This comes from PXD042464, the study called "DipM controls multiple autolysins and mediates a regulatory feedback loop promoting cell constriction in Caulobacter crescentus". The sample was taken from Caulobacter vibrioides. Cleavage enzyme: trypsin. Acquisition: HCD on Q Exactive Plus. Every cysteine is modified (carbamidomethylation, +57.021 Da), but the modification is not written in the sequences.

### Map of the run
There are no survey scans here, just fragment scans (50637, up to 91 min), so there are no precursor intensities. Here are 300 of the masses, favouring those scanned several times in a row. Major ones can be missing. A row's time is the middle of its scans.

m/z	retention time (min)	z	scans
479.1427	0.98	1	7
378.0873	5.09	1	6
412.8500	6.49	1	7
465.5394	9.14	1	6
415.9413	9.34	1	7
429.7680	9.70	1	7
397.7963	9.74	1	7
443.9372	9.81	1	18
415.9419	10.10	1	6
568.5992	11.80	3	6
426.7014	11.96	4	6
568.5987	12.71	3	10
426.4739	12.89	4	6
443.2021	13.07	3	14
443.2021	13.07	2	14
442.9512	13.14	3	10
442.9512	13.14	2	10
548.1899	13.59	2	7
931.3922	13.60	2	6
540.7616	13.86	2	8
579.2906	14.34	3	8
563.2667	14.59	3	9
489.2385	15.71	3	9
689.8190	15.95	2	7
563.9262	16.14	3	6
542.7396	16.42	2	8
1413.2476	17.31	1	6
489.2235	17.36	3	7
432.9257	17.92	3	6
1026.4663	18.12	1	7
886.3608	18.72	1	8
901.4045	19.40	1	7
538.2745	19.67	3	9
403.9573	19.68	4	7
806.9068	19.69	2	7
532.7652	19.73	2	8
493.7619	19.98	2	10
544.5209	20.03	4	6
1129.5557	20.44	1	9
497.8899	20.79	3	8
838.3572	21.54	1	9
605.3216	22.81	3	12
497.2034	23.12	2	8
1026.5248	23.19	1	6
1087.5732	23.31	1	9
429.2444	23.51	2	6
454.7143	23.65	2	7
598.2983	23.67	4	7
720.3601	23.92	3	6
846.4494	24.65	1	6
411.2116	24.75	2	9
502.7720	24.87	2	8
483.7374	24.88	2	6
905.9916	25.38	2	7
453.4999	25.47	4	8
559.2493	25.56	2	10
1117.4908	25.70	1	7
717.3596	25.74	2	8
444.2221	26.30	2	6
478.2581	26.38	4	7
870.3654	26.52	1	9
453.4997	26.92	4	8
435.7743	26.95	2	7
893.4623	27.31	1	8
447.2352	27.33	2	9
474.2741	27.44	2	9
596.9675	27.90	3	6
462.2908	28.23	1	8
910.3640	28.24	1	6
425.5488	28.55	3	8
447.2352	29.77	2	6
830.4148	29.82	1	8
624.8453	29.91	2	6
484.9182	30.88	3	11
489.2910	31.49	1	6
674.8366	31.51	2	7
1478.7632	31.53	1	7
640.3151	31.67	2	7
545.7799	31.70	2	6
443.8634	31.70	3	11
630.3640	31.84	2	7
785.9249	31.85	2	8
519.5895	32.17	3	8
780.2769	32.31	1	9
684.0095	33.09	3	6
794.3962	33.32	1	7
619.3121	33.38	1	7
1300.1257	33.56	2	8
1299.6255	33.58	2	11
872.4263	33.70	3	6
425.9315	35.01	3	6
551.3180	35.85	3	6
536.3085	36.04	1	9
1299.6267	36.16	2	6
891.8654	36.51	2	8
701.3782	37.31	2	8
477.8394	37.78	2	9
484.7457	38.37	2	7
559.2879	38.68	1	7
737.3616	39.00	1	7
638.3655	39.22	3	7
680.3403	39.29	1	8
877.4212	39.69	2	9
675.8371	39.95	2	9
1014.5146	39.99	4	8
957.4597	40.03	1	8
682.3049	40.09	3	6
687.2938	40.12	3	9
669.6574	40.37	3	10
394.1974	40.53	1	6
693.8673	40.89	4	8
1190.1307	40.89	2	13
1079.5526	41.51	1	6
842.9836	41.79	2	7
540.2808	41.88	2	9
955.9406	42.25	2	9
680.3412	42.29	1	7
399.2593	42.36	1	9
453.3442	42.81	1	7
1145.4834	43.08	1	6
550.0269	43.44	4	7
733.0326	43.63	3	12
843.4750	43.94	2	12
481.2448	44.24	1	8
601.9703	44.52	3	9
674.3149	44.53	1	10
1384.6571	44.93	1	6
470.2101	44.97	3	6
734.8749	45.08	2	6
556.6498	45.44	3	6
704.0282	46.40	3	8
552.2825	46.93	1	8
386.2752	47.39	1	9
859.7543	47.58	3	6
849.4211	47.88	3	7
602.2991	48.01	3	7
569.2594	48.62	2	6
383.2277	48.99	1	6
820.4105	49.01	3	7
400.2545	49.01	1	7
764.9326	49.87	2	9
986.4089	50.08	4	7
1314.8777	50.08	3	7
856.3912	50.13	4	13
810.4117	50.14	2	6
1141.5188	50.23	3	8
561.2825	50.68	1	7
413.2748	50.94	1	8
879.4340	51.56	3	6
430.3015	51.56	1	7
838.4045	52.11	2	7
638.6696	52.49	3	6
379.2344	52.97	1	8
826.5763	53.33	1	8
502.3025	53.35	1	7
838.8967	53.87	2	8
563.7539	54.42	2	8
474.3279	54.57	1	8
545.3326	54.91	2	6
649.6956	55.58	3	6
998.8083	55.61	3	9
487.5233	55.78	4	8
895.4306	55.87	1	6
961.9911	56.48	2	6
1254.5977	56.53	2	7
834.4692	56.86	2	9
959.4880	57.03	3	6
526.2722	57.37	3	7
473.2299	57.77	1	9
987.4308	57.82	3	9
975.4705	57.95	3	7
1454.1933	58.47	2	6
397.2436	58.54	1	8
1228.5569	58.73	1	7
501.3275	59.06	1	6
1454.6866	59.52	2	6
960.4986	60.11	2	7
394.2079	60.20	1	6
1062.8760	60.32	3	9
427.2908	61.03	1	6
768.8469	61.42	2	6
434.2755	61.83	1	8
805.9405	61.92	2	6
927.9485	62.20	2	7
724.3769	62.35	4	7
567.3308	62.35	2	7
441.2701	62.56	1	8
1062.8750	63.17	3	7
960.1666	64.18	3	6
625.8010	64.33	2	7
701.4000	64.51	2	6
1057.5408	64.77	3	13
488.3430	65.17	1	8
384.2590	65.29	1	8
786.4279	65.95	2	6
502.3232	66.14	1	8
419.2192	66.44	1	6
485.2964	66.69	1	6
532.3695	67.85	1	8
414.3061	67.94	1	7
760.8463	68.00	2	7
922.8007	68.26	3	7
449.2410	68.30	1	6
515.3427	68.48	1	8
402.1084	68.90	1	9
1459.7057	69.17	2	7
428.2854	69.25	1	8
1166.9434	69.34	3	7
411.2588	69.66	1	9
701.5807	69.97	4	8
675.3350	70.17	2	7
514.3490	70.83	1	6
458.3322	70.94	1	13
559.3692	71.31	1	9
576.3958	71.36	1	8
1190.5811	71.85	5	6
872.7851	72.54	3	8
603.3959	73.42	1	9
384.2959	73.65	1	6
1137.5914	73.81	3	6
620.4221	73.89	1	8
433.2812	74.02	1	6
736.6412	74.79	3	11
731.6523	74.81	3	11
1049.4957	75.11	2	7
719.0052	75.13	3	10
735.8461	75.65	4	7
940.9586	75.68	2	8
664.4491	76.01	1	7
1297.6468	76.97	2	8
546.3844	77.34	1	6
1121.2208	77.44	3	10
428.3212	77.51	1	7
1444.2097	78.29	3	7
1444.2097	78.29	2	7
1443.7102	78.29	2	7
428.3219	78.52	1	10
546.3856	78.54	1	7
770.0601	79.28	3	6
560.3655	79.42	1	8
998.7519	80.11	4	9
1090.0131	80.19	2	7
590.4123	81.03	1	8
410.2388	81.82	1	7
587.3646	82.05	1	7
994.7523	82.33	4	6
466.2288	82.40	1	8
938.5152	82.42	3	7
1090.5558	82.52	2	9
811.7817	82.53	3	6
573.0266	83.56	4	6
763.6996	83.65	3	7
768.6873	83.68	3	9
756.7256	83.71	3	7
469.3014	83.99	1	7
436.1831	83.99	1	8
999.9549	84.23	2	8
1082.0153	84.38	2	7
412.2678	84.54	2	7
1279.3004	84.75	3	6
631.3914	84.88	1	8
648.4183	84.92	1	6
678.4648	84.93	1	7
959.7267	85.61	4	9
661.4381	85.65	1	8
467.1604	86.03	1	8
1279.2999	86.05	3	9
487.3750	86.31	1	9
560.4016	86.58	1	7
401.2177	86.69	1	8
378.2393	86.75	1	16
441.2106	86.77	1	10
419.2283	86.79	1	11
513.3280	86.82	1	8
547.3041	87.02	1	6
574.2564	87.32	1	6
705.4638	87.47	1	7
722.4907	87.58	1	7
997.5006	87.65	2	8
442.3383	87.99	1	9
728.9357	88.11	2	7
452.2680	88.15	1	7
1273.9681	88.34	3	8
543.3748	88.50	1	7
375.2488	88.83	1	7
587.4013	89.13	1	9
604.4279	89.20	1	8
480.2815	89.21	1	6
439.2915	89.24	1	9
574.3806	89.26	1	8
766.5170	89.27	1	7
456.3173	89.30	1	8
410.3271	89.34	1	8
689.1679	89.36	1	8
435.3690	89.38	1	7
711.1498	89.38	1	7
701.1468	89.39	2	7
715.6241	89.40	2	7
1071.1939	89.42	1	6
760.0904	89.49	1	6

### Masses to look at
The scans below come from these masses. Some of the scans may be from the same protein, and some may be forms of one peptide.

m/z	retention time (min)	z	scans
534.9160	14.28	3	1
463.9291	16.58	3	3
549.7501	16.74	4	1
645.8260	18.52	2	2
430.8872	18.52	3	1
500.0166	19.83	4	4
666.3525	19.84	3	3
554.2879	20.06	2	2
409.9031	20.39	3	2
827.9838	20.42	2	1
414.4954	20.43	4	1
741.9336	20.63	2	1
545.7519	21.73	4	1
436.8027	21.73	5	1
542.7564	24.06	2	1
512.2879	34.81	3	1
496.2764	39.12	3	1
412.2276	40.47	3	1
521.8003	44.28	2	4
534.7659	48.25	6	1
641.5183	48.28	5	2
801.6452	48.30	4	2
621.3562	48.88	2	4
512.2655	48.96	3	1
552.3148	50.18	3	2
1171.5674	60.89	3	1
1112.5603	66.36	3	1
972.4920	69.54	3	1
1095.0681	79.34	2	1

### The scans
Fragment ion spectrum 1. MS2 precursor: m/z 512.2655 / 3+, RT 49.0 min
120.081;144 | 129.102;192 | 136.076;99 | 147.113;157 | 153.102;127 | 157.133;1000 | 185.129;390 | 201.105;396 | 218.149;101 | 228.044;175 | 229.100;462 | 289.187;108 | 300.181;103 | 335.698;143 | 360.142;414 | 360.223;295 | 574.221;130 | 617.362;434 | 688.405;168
Likeliest peptide: ALPMMMTAAGTVAAAK [fairly high]
Source protein: NAD(P) transhydrogenase subunit alpha part 1 (CCNA_03414, A0A0H3CC88)
Fragment assignments: a2 (157.13); internal PM (229.10); y7 (617.36); internal PMM (360.14); internal PM-CO (201.11); b2 (185.13); y4 (360.22); y1-H2O (129.10); y8 (688.41); y1 (147.11); y8-H2O^2+ (335.70); y3 (289.19); y7-H2O^2+ (300.18); y2 (218.15)

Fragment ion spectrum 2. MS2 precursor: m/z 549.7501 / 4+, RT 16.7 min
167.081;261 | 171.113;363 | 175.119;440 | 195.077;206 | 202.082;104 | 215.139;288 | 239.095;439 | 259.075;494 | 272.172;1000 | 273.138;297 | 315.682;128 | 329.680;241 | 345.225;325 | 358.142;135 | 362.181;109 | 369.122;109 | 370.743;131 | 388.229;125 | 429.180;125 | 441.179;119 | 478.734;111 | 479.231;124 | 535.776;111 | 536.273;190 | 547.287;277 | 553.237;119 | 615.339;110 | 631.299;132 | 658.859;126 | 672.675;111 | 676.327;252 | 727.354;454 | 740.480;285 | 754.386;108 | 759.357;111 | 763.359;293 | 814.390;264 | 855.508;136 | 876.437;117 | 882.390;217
Likeliest peptide: EIHYAEGAHDLHM[+15.9949]ESDAVR [low]
Source protein: Lysophospholipase L2 (CCNA_01808, A0A0H3C897), if the peptide is right
Fragment assignments: y1 (175.12); y3 (345.23); a2 (215.14); y5 (547.29); y6 (676.33); b10-H2O^2+ (553.24); b3-H2O (362.18)

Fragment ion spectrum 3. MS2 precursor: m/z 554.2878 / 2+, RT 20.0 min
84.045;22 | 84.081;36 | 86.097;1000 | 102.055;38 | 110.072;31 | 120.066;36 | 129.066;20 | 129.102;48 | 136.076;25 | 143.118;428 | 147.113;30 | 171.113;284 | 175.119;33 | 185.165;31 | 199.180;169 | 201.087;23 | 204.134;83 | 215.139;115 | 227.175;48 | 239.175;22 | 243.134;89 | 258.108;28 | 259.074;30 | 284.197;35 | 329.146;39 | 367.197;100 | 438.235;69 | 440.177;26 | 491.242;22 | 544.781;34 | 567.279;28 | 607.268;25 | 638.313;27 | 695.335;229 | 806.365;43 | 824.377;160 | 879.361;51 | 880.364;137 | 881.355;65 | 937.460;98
Likeliest peptide: AVIEGAEAYGK [high]
Source protein: NAD(P) transhydrogenase subunit alpha part 1 (CCNA_03414, A0A0H3CC88)
Fragment assignments: imm L/I (86.10); a2 (143.12); b2 (171.11); y7 (695.34); y8 (824.38); internal IE-CO (215.14); y3 (367.20); y9 (937.46); internal IE (243.13); y2 (204.13); y4 (438.24); y1-H2O (129.10); y8-H2O (806.37); internal GAEA (329.15); imm E (102.06); imm K-NH3 (84.08); b3 (284.20); y1 (147.11); y5 (567.28); internal EGA (258.11); y6 (638.31); imm Y (136.08); internal AE (201.09); imm E-H2O (84.05); internal GA (129.07)

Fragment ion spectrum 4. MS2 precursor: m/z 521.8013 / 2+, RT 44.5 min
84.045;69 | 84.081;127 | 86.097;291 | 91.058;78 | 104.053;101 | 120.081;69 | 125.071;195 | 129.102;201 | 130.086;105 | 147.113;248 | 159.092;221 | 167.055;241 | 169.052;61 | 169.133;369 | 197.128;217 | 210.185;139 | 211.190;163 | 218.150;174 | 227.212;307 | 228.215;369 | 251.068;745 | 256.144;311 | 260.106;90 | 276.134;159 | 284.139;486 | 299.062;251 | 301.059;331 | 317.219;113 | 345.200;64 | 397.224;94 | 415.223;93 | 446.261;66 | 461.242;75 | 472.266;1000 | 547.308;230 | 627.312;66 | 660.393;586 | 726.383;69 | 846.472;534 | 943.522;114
Likeliest peptide: VPWLTEVAK [high]
Source protein: Lysophospholipase L2 (CCNA_01808, A0A0H3C897)
Fragment assignments: y8^2+ (472.27); y6 (660.39); y7 (846.47); internal PW (284.14); a2 (169.13); internal PW-CO (256.14); imm L/I (86.10); y1 (147.11); y5 (547.31); imm W (159.09); b2 (197.13); y1-H2O (129.10); y2 (218.15); imm K-NH3 (84.08); y8 (943.52); y3 (317.22); y1-NH3 (130.09); internal PWL (397.22); y7-NH3^2+ (415.22); imm E-H2O (84.05); b6 (726.38); internal PWLTE (627.31); y4 (446.26)

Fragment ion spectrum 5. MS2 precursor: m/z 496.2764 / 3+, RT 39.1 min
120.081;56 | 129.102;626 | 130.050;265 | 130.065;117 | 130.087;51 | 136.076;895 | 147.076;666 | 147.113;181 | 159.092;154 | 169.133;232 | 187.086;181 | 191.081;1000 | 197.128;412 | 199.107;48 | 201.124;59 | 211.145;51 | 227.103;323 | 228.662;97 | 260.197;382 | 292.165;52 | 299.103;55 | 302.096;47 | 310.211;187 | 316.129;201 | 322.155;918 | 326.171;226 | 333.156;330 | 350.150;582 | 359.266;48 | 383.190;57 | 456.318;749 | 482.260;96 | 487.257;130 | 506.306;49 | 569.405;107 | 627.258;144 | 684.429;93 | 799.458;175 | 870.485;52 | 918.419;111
Likeliest peptide: YKPEVADDIPVLK [high]
Source protein: Methylmalonyl-CoA mutase (CCNA_02459, A0A0H3C9U4)
Fragment assignments: imm Y (136.08); y4 (456.32); y1-H2O (129.10); y2 (260.20); internal PEV (326.17); internal IPV (310.21); y1 (147.11); y7 (799.46); internal PEVADD (627.26); b8 (918.42); y5 (569.41); y4^2+ (228.66); y6 (684.43); y8 (870.49); b2 (292.17); y1-NH3 (130.09); y3 (359.27); internal ADD (302.10)

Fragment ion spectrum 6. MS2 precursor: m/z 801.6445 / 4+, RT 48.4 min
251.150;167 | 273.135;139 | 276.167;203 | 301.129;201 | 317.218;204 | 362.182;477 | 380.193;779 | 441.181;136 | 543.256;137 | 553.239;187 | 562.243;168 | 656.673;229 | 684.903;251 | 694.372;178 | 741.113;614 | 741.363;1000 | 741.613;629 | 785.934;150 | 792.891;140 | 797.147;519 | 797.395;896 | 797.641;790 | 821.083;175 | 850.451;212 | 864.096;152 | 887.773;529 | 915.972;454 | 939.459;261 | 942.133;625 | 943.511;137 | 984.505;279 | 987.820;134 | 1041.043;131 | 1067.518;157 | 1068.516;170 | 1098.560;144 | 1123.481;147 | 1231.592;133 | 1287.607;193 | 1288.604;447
Likeliest peptide: EIHYAEGAHDLHMESDAVRVPWLTEVAK [high]
Source protein: Lysophospholipase L2 (CCNA_01808, A0A0H3C897)
Fragment assignments: y26^4+ isotope (741.36); precursor-NH3^4+ (797.40); precursor-NH3^4+ isotope (797.64); b3 (380.19); y26^4+ 2nd isotope (741.61); y25^3+ (942.13); y26^4+ (741.11); y24^3+ (887.77); precursor-H2O^4+ (797.15); b3-H2O (362.18); y16^2+ (915.97); y17^2+ (984.51); y12^2+ (684.90); y17^3+ (656.67); y15^2+ (850.45); y3 (317.22); internal HY (301.13); b10-H2O^2+ (553.24); y18^3+ (694.37); y22^3+ (821.08); b10^2+ (562.24); internal IH (251.15); y23^3+ (864.10); y14^2+ (785.93); b10 (1123.48); y19^2+ (1098.56); internal HY-CO (273.14); b4 (543.26); y26^3+ (987.82); y18^2+ (1041.04)

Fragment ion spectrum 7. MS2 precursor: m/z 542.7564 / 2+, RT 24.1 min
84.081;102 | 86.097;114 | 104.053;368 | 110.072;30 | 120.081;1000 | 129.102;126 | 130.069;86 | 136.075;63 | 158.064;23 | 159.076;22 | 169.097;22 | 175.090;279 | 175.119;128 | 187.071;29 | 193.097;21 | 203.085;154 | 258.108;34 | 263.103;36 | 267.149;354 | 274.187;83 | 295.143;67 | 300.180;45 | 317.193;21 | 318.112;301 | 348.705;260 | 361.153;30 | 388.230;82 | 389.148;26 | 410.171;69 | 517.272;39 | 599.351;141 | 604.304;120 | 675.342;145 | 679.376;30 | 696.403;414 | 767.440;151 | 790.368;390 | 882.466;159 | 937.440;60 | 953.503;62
Likeliest peptide: FFDASEAAAR [high]
Source protein: Lysophospholipase L2 (CCNA_01808, A0A0H3C897)
Fragment assignments: imm F (120.08); y8 (790.37); a2 (267.15); y7 (675.34); y1 (175.12); y6 (604.30); y4 (388.23); b3 (410.17); b2 (295.14); y9 (937.44); y5 (517.27); internal FD (263.10); internal DA (187.07); internal AS (159.08); y3 (317.19)

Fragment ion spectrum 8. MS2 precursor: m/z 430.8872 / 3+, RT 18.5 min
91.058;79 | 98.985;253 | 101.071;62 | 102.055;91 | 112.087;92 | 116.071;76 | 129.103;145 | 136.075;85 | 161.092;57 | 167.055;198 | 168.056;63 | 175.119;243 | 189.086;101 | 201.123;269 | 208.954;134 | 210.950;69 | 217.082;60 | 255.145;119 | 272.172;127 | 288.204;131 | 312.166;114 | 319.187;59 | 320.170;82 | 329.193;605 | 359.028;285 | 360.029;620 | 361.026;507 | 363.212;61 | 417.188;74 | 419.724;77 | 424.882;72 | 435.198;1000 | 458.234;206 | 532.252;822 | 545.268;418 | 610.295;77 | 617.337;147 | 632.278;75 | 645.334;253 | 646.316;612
Likeliest peptide: RYDPLTSEGPR [high]
Source protein: TonB1 protein (tonB1, A0A0H3C912)
Fragment assignments: b3 (435.20); b4 (532.25); y6 (646.32); y3 (329.19); y5 (545.27); b5 (645.33); y1 (175.12); y4 (458.23); a5 (617.34); y2 (272.17); y2-NH3 (255.15); y3-NH3 (312.17); internal TS (189.09); imm R-NH3 (112.09); imm E (102.06); imm Y (136.08); b2 (320.17); y8-H2O^2+ (419.72); b3-H2O (417.19); precursor-H2O^3+ (424.88); internal SE (217.08); internal TS-CO (161.09)

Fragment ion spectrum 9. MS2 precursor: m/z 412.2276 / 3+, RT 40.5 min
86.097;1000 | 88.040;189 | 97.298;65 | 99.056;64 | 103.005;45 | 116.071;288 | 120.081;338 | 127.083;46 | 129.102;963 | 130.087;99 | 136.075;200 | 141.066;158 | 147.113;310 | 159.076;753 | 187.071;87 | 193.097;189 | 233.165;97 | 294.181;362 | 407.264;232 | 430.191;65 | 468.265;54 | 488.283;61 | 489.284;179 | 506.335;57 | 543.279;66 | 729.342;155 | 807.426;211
Likeliest peptide: DALKDADVLFK [high]
Source protein: NAD(P) transhydrogenase subunit alpha part 1 (CCNA_03414, A0A0H3CC88)
Fragment assignments: imm L/I (86.10); y1-H2O (129.10); a2 (159.08); y2 (294.18); imm F (120.08); y1 (147.11); y3 (407.26); y7 (807.43); a1 (88.04); b7 (729.34); y1-NH3 (130.09); b2 (187.07); b5 (543.28); internal KDAD (430.19); y4 (506.34); y8^2+ (468.27)

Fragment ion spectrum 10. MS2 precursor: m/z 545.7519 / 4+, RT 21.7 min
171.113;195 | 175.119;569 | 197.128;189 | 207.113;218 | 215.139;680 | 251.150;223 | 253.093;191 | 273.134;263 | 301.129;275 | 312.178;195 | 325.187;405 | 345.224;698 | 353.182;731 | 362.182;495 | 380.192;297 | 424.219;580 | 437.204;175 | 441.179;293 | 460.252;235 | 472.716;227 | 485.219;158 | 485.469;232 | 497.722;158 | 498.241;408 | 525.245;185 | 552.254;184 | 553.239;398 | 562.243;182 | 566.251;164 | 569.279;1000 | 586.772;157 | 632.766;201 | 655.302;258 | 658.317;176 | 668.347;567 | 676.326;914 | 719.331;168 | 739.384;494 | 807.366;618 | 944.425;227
Against scan 6, this peptide measures about 1023.57 Da lighter. The peaks in common include scan 6's b3 and b10^2+. Moved by the same mass, divided by the ion's charge: scan 6's y17^2+ to 472.72 (y8^2+ here), y19^2+ to 586.77 (y10^2+ here), y26^4+ to 485.22 (y17^4+ here).
Likeliest peptide: EIHYAEGAHDLHMESDAVR [high]
Source protein: Lysophospholipase L2 (CCNA_01808, A0A0H3C897)
Fragment assignments: y6 (676.33); y3 (345.22); a2 (215.14); y7 (807.37); y1 (175.12); b3-H2O (362.18); b10-H2O^2+ (553.24); b3 (380.19); internal HY (301.13); internal HY-CO (273.13); y11^2+ (655.30); y4 (460.25); y17^4+ isotope (485.47); y8 (944.43); y8^2+ (472.72); internal IH (251.15); internal AV (171.11); internal HD (253.09); b4-H2O (525.25); b10^2+ (562.24); y6-H2O (658.32); y11^3+ (437.20); y13^2+ (719.33); y17^4+ (485.22); y10^2+ (586.77)

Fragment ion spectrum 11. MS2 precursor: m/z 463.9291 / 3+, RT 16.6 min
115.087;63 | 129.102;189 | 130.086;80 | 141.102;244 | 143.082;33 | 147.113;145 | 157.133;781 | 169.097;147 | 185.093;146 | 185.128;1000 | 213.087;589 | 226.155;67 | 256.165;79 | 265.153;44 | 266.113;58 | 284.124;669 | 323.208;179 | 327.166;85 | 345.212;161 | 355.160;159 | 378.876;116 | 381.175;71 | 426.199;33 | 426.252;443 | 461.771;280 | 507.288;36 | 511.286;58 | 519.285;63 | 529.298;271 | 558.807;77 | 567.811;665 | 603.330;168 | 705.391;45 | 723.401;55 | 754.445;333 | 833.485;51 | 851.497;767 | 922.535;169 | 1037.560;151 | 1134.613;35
Likeliest peptide: LAAPDAPPKPSPTK [high]
Source protein: Lysophospholipase L2 (CCNA_01808, A0A0H3C897)
Fragment assignments: b2 (185.13); a2 (157.13); y8 (851.50); internal APD (284.12); y11^2+ (567.81); internal PD (213.09); y8^2+ (426.25); y7 (754.45); y9^2+ (461.77); y5 (529.30); internal AP-CO (141.10); y1-H2O (129.10); internal PPK (323.21); y9 (922.54); y12^2+ (603.33); y3 (345.21); internal AAPD (355.16); y10 (1037.56); internal AP (169.10); internal PS (185.09); y1 (147.11); y11^3+ (378.88); y1-NH3 (130.09); b3 (256.17); y11-H2O^2+ (558.81); internal PDAP (381.18); internal PK (226.16); internal AA-CO (115.09); y10^2+ (519.29); y5-H2O (511.29); y8-H2O (833.49); y5^2+ (265.15); y11 (1134.61); internal AA (143.08)

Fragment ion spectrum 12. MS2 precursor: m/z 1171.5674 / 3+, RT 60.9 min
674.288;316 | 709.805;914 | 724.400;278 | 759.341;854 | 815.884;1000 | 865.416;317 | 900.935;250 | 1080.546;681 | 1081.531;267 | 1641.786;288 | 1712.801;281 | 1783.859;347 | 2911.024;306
Likeliest peptide: HGPTSEWDTAAGHAVLVAAGGAFTQPDGSPFLYGK [fairly high]
Source protein: 3'(2'),5'-bisphosphate nucleotidase CysQ (cysQ, A0A0H3CCK9)
Fragment assignments: b16^2+ (815.88); b14^2+ (709.81); b15^2+ (759.34); y18 (1783.86); b17^2+ (865.42); b13^2+ (674.29); y16 (1641.79); y6 (724.40); b18^2+ (900.94)

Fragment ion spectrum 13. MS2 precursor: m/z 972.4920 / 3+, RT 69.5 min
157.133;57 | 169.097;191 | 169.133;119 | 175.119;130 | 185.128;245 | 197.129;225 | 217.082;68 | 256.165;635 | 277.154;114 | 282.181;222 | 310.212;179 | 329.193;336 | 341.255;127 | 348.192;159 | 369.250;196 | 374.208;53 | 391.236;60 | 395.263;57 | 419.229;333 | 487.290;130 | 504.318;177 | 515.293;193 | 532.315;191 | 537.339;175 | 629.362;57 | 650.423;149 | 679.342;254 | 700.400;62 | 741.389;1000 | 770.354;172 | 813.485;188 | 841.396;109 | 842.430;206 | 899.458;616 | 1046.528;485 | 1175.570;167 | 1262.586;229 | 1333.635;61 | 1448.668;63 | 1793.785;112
Likeliest peptide: LAALYPAIPVISEEDASEFGTPESVGPR [high]
Source protein: 3'(2'),5'-bisphosphate nucleotidase CysQ (cysQ, A0A0H3CCK9)
Fragment assignments: y7 (741.39); b3 (256.17); y9 (899.46); y10 (1046.53); y3 (329.19); internal AALY (419.23); b2 (185.13); internal PV (197.13); internal PAI (282.18); y8 (842.43); b4 (369.25); y5 (515.29); b5 (532.32); internal PA (169.10); b8 (813.49); internal IPV (310.21); a5 (504.32); y11 (1175.57); internal ALY (348.19); y1 (175.12); a4 (341.26); internal PV-CO (169.13); internal LY (277.15); y17 (1793.79); internal SE (217.08); y14 (1448.67); b7 (700.40); y13 (1333.64); b6 (629.36); a2 (157.13); internal LYP (374.21)

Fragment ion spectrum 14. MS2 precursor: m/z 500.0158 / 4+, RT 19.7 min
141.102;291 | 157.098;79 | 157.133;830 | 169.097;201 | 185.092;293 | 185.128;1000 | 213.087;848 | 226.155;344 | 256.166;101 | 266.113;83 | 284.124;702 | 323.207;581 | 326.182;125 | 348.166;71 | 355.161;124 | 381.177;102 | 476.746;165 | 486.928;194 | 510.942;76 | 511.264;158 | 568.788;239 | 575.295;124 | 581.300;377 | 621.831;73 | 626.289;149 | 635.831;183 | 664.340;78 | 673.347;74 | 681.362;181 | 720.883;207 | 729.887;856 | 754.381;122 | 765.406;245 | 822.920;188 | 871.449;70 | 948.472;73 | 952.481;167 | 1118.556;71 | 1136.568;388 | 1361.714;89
Against scan 11, the neutral mass is about 607.27 Da heavier. The peaks in common include scan 11's b2 and b3. Shifted by that mass, divided by the ion's charge: that scan's y1 to 754.38 (y7 here), y3 to 952.48 (y9 here), y5 to 1136.57 (y11 here), y5^2+ to 568.79 (y11^2+ here), y7 to 1361.71 (y13 here).
Likeliest peptide: LAAPDAPPKPSPTKDQGHGL [high]
Source protein: Lysophospholipase L2 (CCNA_01808, A0A0H3C897)
Fragment assignments: b2 (185.13); y14^2+ (729.89); internal PD (213.09); a2 (157.13); internal APD (284.12); internal PPK (323.21); y11 (1136.57); y17^3+ (581.30); internal PK (226.16); internal PS (185.09); internal AP-CO (141.10); y15^2+ (765.41); y11^2+ (568.79); y14-H2O^2+ (720.88); internal AP (169.10); y14^3+ (486.93); y16^2+ (822.92); y13^2+ (681.36); y9 (952.48); y9^2+ (476.75); y5 (511.26); y6 (626.29); y3 (326.18); internal AAPD (355.16); y7 (754.38); internal PDAP (381.18); b3 (256.17); y13 (1361.71); internal PS-CO (157.10); y11-H2O (1118.56); y17^2+ (871.45)

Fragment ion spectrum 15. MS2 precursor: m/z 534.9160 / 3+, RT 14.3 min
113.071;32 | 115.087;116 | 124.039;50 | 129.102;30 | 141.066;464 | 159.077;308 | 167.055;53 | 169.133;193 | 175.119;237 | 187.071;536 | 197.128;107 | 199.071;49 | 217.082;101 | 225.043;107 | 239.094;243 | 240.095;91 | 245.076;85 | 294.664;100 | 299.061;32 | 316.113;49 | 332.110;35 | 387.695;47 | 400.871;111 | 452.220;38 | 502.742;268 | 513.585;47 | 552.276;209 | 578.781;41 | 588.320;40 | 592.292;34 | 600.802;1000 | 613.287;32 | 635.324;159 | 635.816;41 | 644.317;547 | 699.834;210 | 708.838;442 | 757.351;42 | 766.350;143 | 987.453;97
Likeliest peptide: ADESPVTEADRAGER [high]
Source protein: 3'(2'),5'-bisphosphate nucleotidase CysQ (cysQ, A0A0H3CCK9)
Fragment assignments: y11^2+ (600.80); y12^2+ (644.32); b2 (187.07); y13^2+ (708.84); a2 (159.08); y9^2+ (502.74); y1 (175.12); y13-H2O^2+ (699.83); y10^2+ (552.28); internal PV-CO (169.13); y14^2+ (766.35); internal PV (197.13); internal ES (217.08); y5^2+ (294.66); y9-NH3 (987.45); internal DE (245.08); internal ES-H2O (199.07); b3 (316.11); y7^2+ (387.70); y7-NH3 (757.35); y5 (588.32); y8^2+ (452.22); internal DES (332.11); y11-NH3^2+ (592.29)

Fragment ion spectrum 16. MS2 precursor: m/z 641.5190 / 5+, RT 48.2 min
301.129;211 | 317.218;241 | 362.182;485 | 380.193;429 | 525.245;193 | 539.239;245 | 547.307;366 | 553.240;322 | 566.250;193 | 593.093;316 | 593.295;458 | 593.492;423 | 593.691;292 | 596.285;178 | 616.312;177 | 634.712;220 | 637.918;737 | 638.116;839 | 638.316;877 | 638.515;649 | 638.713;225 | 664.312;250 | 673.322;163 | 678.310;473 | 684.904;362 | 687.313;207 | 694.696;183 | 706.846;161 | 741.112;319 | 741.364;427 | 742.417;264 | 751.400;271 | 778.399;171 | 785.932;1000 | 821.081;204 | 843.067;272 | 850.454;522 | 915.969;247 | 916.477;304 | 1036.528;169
The same neutral mass as scan 6, at another charge and at about the same time. Shared peaks include that scan's b3, y3, y12^2+, y14^2+, y15^2+, y16^2+ and y22^3+.
Likeliest peptide: EIHYAEGAHDLHMESDAVRVPWLTEVAK [fairly high]
Source protein: Lysophospholipase L2 (CCNA_01808, A0A0H3C897)
Fragment assignments: y14^2+ (785.93); precursor-NH3^5+ isotope (638.32); precursor-NH3^5+ (638.12); precursor-H2O^5+ (637.92); precursor-NH3^5+ 2nd isotope (638.52); y15^2+ (850.45); b3-H2O (362.18); b12-H2O^2+ (678.31); y26^5+ isotope (593.30); b3 (380.19); y26^5+ 2nd isotope (593.49); y5 (547.31); y12^2+ (684.90); b10-H2O^2+ (553.24); y26^5+ (593.09); y16^2+ isotope (916.48); y26^5+ 3rd isotope (593.69); y13^2+ (742.42); y16^2+ (915.97); y3 (317.22); precursor-NH3^5+ 3rd isotope (638.71); internal HY (301.13); b12^2+ (687.31); y22^3+ (821.08); b4-H2O (525.25); b5-H2O (596.29); y20^3+ (778.40)

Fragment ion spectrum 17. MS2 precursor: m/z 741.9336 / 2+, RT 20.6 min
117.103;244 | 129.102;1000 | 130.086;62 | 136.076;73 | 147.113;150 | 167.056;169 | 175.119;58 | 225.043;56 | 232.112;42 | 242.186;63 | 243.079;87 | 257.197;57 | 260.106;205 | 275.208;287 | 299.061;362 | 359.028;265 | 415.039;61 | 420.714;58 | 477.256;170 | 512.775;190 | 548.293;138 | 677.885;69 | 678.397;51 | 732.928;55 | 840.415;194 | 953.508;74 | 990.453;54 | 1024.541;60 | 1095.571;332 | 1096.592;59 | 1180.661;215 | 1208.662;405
Likeliest peptide: VRAPESAEIAALKK [fairly high]
Source protein: NAD(P) transhydrogenase subunit alpha part 1 (CCNA_03414, A0A0H3CC88)
Fragment assignments: y1-H2O (129.10); b12 (1208.66); b11 (1095.57); y2 (275.21); a12 (1180.66); b8 (840.42); b10^2+ (512.78); b9^2+ (477.26); y1 (147.11); b11^2+ (548.29); b9 (953.51); internal LK (242.19); y1-NH3 (130.09); b10 (1024.54); b8^2+ (420.71); y2-H2O (257.20); precursor-H2O^2+ (732.93)

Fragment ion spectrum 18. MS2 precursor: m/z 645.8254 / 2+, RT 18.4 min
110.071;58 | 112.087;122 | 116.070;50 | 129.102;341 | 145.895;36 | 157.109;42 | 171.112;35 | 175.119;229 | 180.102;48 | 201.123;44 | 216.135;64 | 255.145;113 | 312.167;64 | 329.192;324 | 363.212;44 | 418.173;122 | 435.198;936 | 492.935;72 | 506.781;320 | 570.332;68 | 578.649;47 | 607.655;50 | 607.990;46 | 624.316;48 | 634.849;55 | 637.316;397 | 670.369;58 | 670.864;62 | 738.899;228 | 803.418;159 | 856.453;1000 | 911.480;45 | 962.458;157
Same neutral mass as scan 8, at another charge and at about the same time. Shared peaks include that scan's b3, y1 and y3.
Likeliest peptide: RYDPLTSEGPR [fairly high]
Source protein: TonB1 protein (tonB1, A0A0H3C912)
Fragment assignments: y8 (856.45); b3 (435.20); precursor-NH3^2+ (637.32); y3 (329.19); y1 (175.12); b8 (962.46); imm R-NH3 (112.09); b3-NH3 (418.17); y2-NH3 (255.15); y3-NH3 (312.17); y1-H2O (157.11)

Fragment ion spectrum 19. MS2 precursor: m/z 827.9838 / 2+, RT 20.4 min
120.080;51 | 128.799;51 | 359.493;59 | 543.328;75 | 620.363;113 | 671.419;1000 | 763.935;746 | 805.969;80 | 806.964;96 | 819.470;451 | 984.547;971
Likeliest peptide: RLGAVVTATDVRPATK [low]
Source protein: NAD(P) transhydrogenase subunit alpha part 1 (CCNA_03414, A0A0H3CC88), if the peptide is right
Fragment assignments: y6 (671.42); b10 (984.55); precursor-NH3^2+ (819.47); b12^2+ (620.36)

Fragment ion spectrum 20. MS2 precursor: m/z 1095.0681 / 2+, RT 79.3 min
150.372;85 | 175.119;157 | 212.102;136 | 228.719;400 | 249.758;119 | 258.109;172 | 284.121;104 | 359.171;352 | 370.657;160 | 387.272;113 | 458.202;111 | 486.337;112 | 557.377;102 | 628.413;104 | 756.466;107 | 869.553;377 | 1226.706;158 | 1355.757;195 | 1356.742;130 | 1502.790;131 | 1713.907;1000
Likeliest peptide: EGAFAPNFEDEILQAAVVIR [high]
Source protein: NAD(P) transhydrogenase subunit alpha part 1 (CCNA_03414, A0A0H3CC88)
Fragment assignments: y15 (1713.91); y8 (869.55); internal PNF (359.17); y12 (1355.76); b3 (258.11); y11 (1226.71); y1 (175.12); internal PN (212.10); y3 (387.27); y4 (486.34); b5-H2O (458.20); y7 (756.47); y6 (628.41); y5 (557.38)

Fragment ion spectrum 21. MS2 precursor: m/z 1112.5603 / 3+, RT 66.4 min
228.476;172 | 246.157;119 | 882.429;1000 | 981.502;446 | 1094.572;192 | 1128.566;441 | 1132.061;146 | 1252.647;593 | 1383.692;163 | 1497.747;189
Likeliest peptide: AGATTNTQQLAAPESAVNLNMGTLVGSYESIAR [fairly high]
Source protein: Pyrimidine monooxygenase RutA (rutA, B8H1Q4)
Fragment assignments: y8 (882.43); y12 (1252.65); y9 (981.50); b12 (1128.57); y10 (1094.57); y14 (1497.75); y13 (1383.69); y2 (246.16)

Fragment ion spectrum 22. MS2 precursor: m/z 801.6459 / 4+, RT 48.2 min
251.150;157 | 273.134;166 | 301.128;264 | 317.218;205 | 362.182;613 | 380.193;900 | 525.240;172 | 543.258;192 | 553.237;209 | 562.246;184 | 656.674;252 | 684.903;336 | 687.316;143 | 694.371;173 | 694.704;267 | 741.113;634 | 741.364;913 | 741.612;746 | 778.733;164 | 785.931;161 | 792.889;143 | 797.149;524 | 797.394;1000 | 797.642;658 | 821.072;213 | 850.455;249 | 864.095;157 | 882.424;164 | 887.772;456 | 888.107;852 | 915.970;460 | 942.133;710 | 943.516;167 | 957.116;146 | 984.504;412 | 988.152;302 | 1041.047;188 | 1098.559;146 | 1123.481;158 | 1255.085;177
The same neutral mass as scan 16, in a different charge state and at about the same time. The peaks in common include scan 16's b3, b12^2+, y3, y12^2+, y14^2+, y15^2+, y16^2+ and y22^3+.
Likeliest peptide: EIHYAEGAHDLHMESDAVRVPWLTEVAK [fairly high]
Source protein: Lysophospholipase L2 (CCNA_01808, A0A0H3C897)
Fragment assignments: precursor-NH3^4+ (797.39); y26^4+ isotope (741.36); b3 (380.19); y24^3+ isotope (888.11); y26^4+ 2nd isotope (741.61); y25^3+ (942.13); precursor-NH3^4+ isotope (797.64); y26^4+ (741.11); b3-H2O (362.18); precursor-H2O^4+ (797.15); y16^2+ (915.97); y24^3+ (887.77); y17^2+ (984.50); y12^2+ (684.90); y18^3+ isotope (694.70); internal HY (301.13); y17^3+ (656.67); y15^2+ (850.46); y22^3+ (821.07); b10-H2O^2+ (553.24); y3 (317.22); b4 (543.26); y18^2+ (1041.05); b10^2+ (562.25); y18^3+ (694.37); b4-H2O (525.24); y8 (943.52); internal HY-CO (273.13); y14^2+ (785.93); b10 (1123.48); internal IH (251.15); y23^3+ (864.10); y19^2+ (1098.56); b12^2+ (687.32)

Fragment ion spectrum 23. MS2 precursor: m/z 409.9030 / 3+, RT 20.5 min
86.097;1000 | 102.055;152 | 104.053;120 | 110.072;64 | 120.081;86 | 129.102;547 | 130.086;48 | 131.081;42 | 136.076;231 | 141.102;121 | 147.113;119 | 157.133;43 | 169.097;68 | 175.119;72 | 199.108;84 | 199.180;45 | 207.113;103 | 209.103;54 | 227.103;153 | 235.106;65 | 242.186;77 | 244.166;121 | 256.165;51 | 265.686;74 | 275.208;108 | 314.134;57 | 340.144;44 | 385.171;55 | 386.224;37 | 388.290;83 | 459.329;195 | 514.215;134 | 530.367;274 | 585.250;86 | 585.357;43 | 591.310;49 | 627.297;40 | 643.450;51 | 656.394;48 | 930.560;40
Relative to scan 17, the neutral mass is about 255.17 Da lighter. The peaks in common include that scan's y1 and y2. Moved by the same mass: that scan's b8 to 585.25 (b6 here).
Likeliest peptide: APESAEIAALKK [high]
Source protein: NAD(P) transhydrogenase subunit alpha part 1 (CCNA_03414, A0A0H3CC88)
Fragment assignments: imm L/I (86.10); y1-H2O (129.10); y5 (530.37); y4 (459.33); internal PE (227.10); imm E (102.06); internal PESAE (514.22); a2 (141.10); y1 (147.11); y2 (275.21); b6 (585.25); internal PE-CO (199.11); y3 (388.29); internal LK (242.19); y5^2+ (265.69); b2 (169.10); internal PES (314.13); b4 (385.17); internal IAA (256.17); y6 (643.45); y1-NH3 (130.09); y9 (930.56); internal PESAEI (627.30); y11^3+ (386.22)

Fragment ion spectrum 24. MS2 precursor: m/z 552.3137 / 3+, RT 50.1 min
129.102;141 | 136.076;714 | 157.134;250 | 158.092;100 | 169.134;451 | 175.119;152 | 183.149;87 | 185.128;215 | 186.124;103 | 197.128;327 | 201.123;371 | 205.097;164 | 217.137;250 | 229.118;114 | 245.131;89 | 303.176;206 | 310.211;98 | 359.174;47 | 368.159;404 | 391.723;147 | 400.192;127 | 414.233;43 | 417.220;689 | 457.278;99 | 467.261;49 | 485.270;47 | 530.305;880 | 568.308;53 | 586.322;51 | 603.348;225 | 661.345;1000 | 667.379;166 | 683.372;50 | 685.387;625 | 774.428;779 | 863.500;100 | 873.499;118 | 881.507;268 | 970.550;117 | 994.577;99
Likeliest peptide: DIGKATVPVLMLNAGR [high]
Source protein: Lysophospholipase L2 (CCNA_01808, A0A0H3C897)
Fragment assignments: y6 (661.35); y5 (530.31); y7 (774.43); y4 (417.22); b7 (685.39); internal VP-CO (169.13); a2 (201.12); internal VP (197.13); b9 (881.51); internal LM-CO (217.14); y3 (303.18); b7-H2O (667.38); y1 (175.12); b8^2+ (391.72); y4-NH3 (400.19); y8 (873.50); y9 (970.55); b2 (229.12); internal GK (186.12); b9-H2O (863.50); y1-NH3 (158.09); a5 (457.28); internal PVL (310.21); internal LM (245.13); b6-H2O (568.31); b6 (586.32); b5-H2O (467.26); internal MLN (359.17); b5 (485.27); b4 (414.23)

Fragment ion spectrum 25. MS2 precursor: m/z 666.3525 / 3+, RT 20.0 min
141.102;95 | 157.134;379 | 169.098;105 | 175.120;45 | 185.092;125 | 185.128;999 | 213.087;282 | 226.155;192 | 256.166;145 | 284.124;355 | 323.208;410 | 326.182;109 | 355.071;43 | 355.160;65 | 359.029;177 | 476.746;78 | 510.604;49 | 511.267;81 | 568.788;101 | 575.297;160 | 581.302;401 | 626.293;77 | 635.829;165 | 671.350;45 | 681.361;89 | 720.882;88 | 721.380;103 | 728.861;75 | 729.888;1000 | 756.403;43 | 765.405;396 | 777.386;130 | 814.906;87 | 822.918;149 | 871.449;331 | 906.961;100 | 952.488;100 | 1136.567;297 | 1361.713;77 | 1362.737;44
Same neutral mass as scan 14, in a different charge state and at about the same time. Recurring here: scan 14's y11^2+, y13, y13^2+, y14^2+, y15^2+, y16^2+, y17^2+ and y17^3+.
Likeliest peptide: LAAPDAPPKPSPTKDQGHGL [high]
Source protein: Lysophospholipase L2 (CCNA_01808, A0A0H3C897)
Fragment assignments: y14^2+ (729.89); b2 (185.13); internal PPK (323.21); y17^3+ (581.30); y15^2+ (765.41); a2 (157.13); internal APD (284.12); y17^2+ (871.45); y11 (1136.57); internal PD (213.09); internal PK (226.16); y16^2+ (822.92); b3 (256.17); internal PS (185.09); y3 (326.18); internal AP (169.10); y14-NH3^2+ (721.38); y11^2+ (568.79); y18^2+ (906.96); y9 (952.49); internal AP-CO (141.10); y13^2+ (681.36); y14-H2O^2+ (720.88); y5 (511.27); y9^2+ (476.75); y13 (1361.71); y6 (626.29); internal AAPD (355.16); y15-H2O^2+ (756.40)

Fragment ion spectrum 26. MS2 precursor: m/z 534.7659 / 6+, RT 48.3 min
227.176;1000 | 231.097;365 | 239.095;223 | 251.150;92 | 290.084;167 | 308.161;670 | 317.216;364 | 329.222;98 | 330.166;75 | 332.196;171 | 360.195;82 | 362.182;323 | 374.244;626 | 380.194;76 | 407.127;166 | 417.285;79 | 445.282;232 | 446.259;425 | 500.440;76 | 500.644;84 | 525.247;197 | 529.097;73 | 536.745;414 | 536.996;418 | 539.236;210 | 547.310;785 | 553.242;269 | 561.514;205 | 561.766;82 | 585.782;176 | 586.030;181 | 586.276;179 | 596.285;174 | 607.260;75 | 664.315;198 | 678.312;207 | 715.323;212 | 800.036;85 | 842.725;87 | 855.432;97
Same neutral mass as scan 16, in a different charge state and at about the same time. The peaks in common include that scan's b3, y3 and y5.
Likeliest peptide: EIHYAEGAHDLHMESDAVRVPWLTEVAK [low]
Source protein: Lysophospholipase L2 (CCNA_01808, A0A0H3C897), if the peptide is right
Fragment assignments: y5 (547.31); y4 (446.26); y3 (317.22); b3-H2O (362.18); b10-H2O^2+ (553.24); b12-H2O^2+ (678.31); b4-H2O (525.25); b5-H2O (596.29); b3 (380.19); internal TEV (330.17)

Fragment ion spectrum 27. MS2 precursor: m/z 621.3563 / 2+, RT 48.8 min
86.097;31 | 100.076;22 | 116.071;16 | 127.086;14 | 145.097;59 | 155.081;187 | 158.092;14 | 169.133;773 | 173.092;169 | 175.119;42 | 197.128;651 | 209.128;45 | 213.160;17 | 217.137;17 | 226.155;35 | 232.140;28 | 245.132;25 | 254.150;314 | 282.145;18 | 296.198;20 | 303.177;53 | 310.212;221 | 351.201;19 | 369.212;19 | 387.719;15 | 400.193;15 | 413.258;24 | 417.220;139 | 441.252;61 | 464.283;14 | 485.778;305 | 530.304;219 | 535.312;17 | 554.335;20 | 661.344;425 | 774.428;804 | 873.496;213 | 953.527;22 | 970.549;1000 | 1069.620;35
Relative to scan 24, this peptide measures about 413.22 Da lighter. Shared peaks include scan 24's y1, y3, y4, y5, y6, y7, y8 and y9.
Likeliest peptide: ATVPVLMLNAGR [high]
Source protein: Lysophospholipase L2 (CCNA_01808, A0A0H3C897)
Fragment assignments: y9 (970.55); y7 (774.43); internal VP-CO (169.13); internal VP (197.13); y6 (661.34); b3-H2O (254.15); y9^2+ (485.78); internal PVL (310.21); y5 (530.30); y8 (873.50); b2-H2O (155.08); b2 (173.09); y4 (417.22); internal PVLM (441.25); a2 (145.10); y3 (303.18); y1 (175.12); y10 (1069.62); imm L/I (86.10); y2 (232.14); internal LM (245.13); y9-NH3 (953.53); internal PVLML (554.34); internal VPV (296.20); b4-H2O (351.20); b4 (369.21); internal LM-CO (217.14); y10^2+ (535.31); internal VL (213.16); y7^2+ (387.72); y4-NH3 (400.19); y1-NH3 (158.09)

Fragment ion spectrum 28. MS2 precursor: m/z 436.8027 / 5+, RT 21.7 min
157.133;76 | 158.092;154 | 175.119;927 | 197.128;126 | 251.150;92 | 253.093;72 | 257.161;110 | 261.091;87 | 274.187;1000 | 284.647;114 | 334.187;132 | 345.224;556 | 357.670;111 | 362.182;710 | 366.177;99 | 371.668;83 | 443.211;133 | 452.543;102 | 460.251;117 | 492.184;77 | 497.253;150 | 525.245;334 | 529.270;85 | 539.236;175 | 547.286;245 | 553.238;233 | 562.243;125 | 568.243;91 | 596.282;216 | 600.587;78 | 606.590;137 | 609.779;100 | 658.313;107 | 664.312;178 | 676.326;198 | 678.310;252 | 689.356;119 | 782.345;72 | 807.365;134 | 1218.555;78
The same neutral mass as scan 10, in a different charge state and at about the same time. The peaks in common include scan 10's b10^2+, y1, y3, y4, y6 and y7.
Likeliest peptide: EIHYAEGAHDLHMESDAVR [fairly high]
Source protein: Lysophospholipase L2 (CCNA_01808, A0A0H3C897)
Fragment assignments: y2 (274.19); y1 (175.12); b3-H2O (362.18); y3 (345.22); b4-H2O (525.25); b12-H2O^2+ (678.31); y5 (547.29); b10-H2O^2+ (553.24); b5-H2O (596.28); y6 (676.33); y1-NH3 (158.09); y7 (807.37); b10^2+ (562.24); y4 (460.25); y2-NH3 (257.16); y6-H2O (658.31); b11-H2O^2+ (609.78); internal HDL (366.18); internal IH (251.15); internal ME (261.09); y5-H2O (529.27); b11-H2O (1218.56); internal HD (253.09); b7-H2O (782.35)

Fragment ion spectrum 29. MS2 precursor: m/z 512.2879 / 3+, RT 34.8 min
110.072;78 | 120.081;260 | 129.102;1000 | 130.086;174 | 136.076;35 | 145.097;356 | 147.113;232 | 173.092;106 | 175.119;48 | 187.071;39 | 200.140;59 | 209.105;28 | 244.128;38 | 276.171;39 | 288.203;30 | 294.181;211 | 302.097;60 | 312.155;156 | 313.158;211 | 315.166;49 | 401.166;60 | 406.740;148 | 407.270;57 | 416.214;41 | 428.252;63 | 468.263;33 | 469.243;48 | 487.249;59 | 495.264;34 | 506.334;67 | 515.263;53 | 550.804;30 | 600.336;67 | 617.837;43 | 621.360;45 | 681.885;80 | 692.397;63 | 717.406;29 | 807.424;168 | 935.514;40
Relative to scan 9, the neutral mass is about 300.18 Da heavier. Shared peaks include that scan's y1, y2, y4, y7 and y8^2+. Moved by the same mass: scan 9's b2 to 487.25 (b5 here).
Likeliest peptide: TAKDALKDADVLFK [high]
Source protein: NAD(P) transhydrogenase subunit alpha part 1 (CCNA_03414, A0A0H3CC88)
Fragment assignments: y1-H2O (129.10); a2 (145.10); imm F (120.08); y1 (147.11); y2 (294.18); y1-NH3 (130.09); y7 (807.42); b2 (173.09); y12^2+ (681.89); y4 (506.33); b6 (600.34); internal KDAL (428.25); y6 (692.40); internal DAD (302.10); internal DADV (401.17); internal AK (200.14); b5 (487.25); b10^2+ (515.26); internal AKD (315.17); b5-H2O (469.24); y5 (621.36); y11^2+ (617.84); b4 (416.21); y8 (935.51); internal DA (187.07); y2-H2O (276.17); b5^2+ (244.13); y8^2+ (468.26); y13^2+ (717.41)

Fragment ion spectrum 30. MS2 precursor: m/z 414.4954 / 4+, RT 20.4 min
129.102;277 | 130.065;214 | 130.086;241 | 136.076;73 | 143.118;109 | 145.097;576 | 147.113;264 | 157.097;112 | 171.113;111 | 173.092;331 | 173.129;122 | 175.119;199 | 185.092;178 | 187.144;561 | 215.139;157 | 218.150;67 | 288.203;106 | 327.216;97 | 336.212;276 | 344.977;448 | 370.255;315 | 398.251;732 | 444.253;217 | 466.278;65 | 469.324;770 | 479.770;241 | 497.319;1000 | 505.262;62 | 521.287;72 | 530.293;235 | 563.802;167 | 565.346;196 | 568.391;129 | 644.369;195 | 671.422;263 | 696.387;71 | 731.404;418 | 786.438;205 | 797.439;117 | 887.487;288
Likeliest peptide: RLGAVVTATDVRPATK [high]
Source protein: NAD(P) transhydrogenase subunit alpha part 1 (CCNA_03414, A0A0H3CC88)
Fragment assignments: b5 (497.32); a5 (469.32); b4 (398.25); internal TA-CO (145.10); internal TA (173.09); a4 (370.26); y8 (887.49); y1-H2O (129.10); y6^2+ (336.21); y1 (147.11); y6 (671.42); y9^2+ (479.77); y1-NH3 (130.09); y10^2+ (530.29); y8^2+ (444.25); y7 (786.44); internal LG (171.11); internal LG-CO (143.12); b3 (327.22); y10-H2O^2+ (521.29)

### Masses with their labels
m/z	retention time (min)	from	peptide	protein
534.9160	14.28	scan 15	ADESPVTEADRAGER	cysQ
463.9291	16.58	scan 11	LAAPDAPPKPSPTK	Lysophospholipase L2 (A0A0H3C897)
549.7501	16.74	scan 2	EIHYAEGAHDLHM[+15.9949]ESDAVR (uncertain)	Lysophospholipase L2 (A0A0H3C897), if the peptide is right
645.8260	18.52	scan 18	RYDPLTSEGPR	tonB1
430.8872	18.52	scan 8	RYDPLTSEGPR	tonB1
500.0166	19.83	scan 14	LAAPDAPPKPSPTKDQGHGL	Lysophospholipase L2 (A0A0H3C897)
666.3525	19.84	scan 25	LAAPDAPPKPSPTKDQGHGL	Lysophospholipase L2 (A0A0H3C897)
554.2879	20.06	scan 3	AVIEGAEAYGK	NAD(P) transhydrogenase subunit alpha part 1 (A0A0H3CC88)
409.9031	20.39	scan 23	APESAEIAALKK	NAD(P) transhydrogenase subunit alpha part 1 (A0A0H3CC88)
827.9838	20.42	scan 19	RLGAVVTATDVRPATK (uncertain)	NAD(P) transhydrogenase subunit alpha part 1 (A0A0H3CC88), if the peptide is right
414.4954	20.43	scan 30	RLGAVVTATDVRPATK	NAD(P) transhydrogenase subunit alpha part 1 (A0A0H3CC88)
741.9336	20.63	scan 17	VRAPESAEIAALKK	NAD(P) transhydrogenase subunit alpha part 1 (A0A0H3CC88)
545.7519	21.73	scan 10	EIHYAEGAHDLHMESDAVR	Lysophospholipase L2 (A0A0H3C897)
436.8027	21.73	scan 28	EIHYAEGAHDLHMESDAVR	Lysophospholipase L2 (A0A0H3C897)
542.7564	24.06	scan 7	FFDASEAAAR	Lysophospholipase L2 (A0A0H3C897)
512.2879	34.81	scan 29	TAKDALKDADVLFK	NAD(P) transhydrogenase subunit alpha part 1 (A0A0H3CC88)
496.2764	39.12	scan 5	YKPEVADDIPVLK	Methylmalonyl-CoA mutase (A0A0H3C9U4)
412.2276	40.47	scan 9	DALKDADVLFK	NAD(P) transhydrogenase subunit alpha part 1 (A0A0H3CC88)
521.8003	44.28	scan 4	VPWLTEVAK	Lysophospholipase L2 (A0A0H3C897)
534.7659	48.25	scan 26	EIHYAEGAHDLHMESDAVRVPWLTEVAK (uncertain)	Lysophospholipase L2 (A0A0H3C897), if the peptide is right
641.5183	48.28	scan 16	EIHYAEGAHDLHMESDAVRVPWLTEVAK	Lysophospholipase L2 (A0A0H3C897)
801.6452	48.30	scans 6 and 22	EIHYAEGAHDLHMESDAVRVPWLTEVAK	Lysophospholipase L2 (A0A0H3C897)
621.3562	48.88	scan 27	ATVPVLMLNAGR	Lysophospholipase L2 (A0A0H3C897)
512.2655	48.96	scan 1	ALPMMMTAAGTVAAAK	NAD(P) transhydrogenase subunit alpha part 1 (A0A0H3CC88)
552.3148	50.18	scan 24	DIGKATVPVLMLNAGR	Lysophospholipase L2 (A0A0H3C897)
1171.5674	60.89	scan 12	HGPTSEWDTAAGHAVLVAAGGAFTQPDGSPFLYGK	cysQ
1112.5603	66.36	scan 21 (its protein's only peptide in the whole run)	AGATTNTQQLAAPESAVNLNMGTLVGSYESIAR	rutA (rests on one peptide)
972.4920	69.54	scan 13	LAALYPAIPVISEEDASEFGTPESVGPR	cysQ
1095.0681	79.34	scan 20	EGAFAPNFEDEILQAAVVIR	NAD(P) transhydrogenase subunit alpha part 1 (A0A0H3CC88)

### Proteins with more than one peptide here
- Scans 1, 3, 9, 17, 20, 23, 29 and 30: 8 peptides of NAD(P) transhydrogenase subunit alpha part 1 (CCNA_03414, A0A0H3CC88). These scans cover residues 63-90, 146-172, 191-206 and 349-368 of its 380 residues. Scan 19 may belong here too.
- Scans 4, 6, 7, 10, 11, 14, 16, 22, 24, 25, 27 and 28: 8 peptides of Lysophospholipase L2 (CCNA_01808, A0A0H3C897). These scans cover residues 265-290 and 311-358 of its 358 residues. Scans 2 and 26 may belong here too.
- Scans 12, 13 and 15: 3 peptides of 3'(2'),5'-bisphosphate nucleotidase CysQ (cysQ, A0A0H3CCK9). These scans cover residues 43-57, 63-90 and 214-248 of its 265 residues.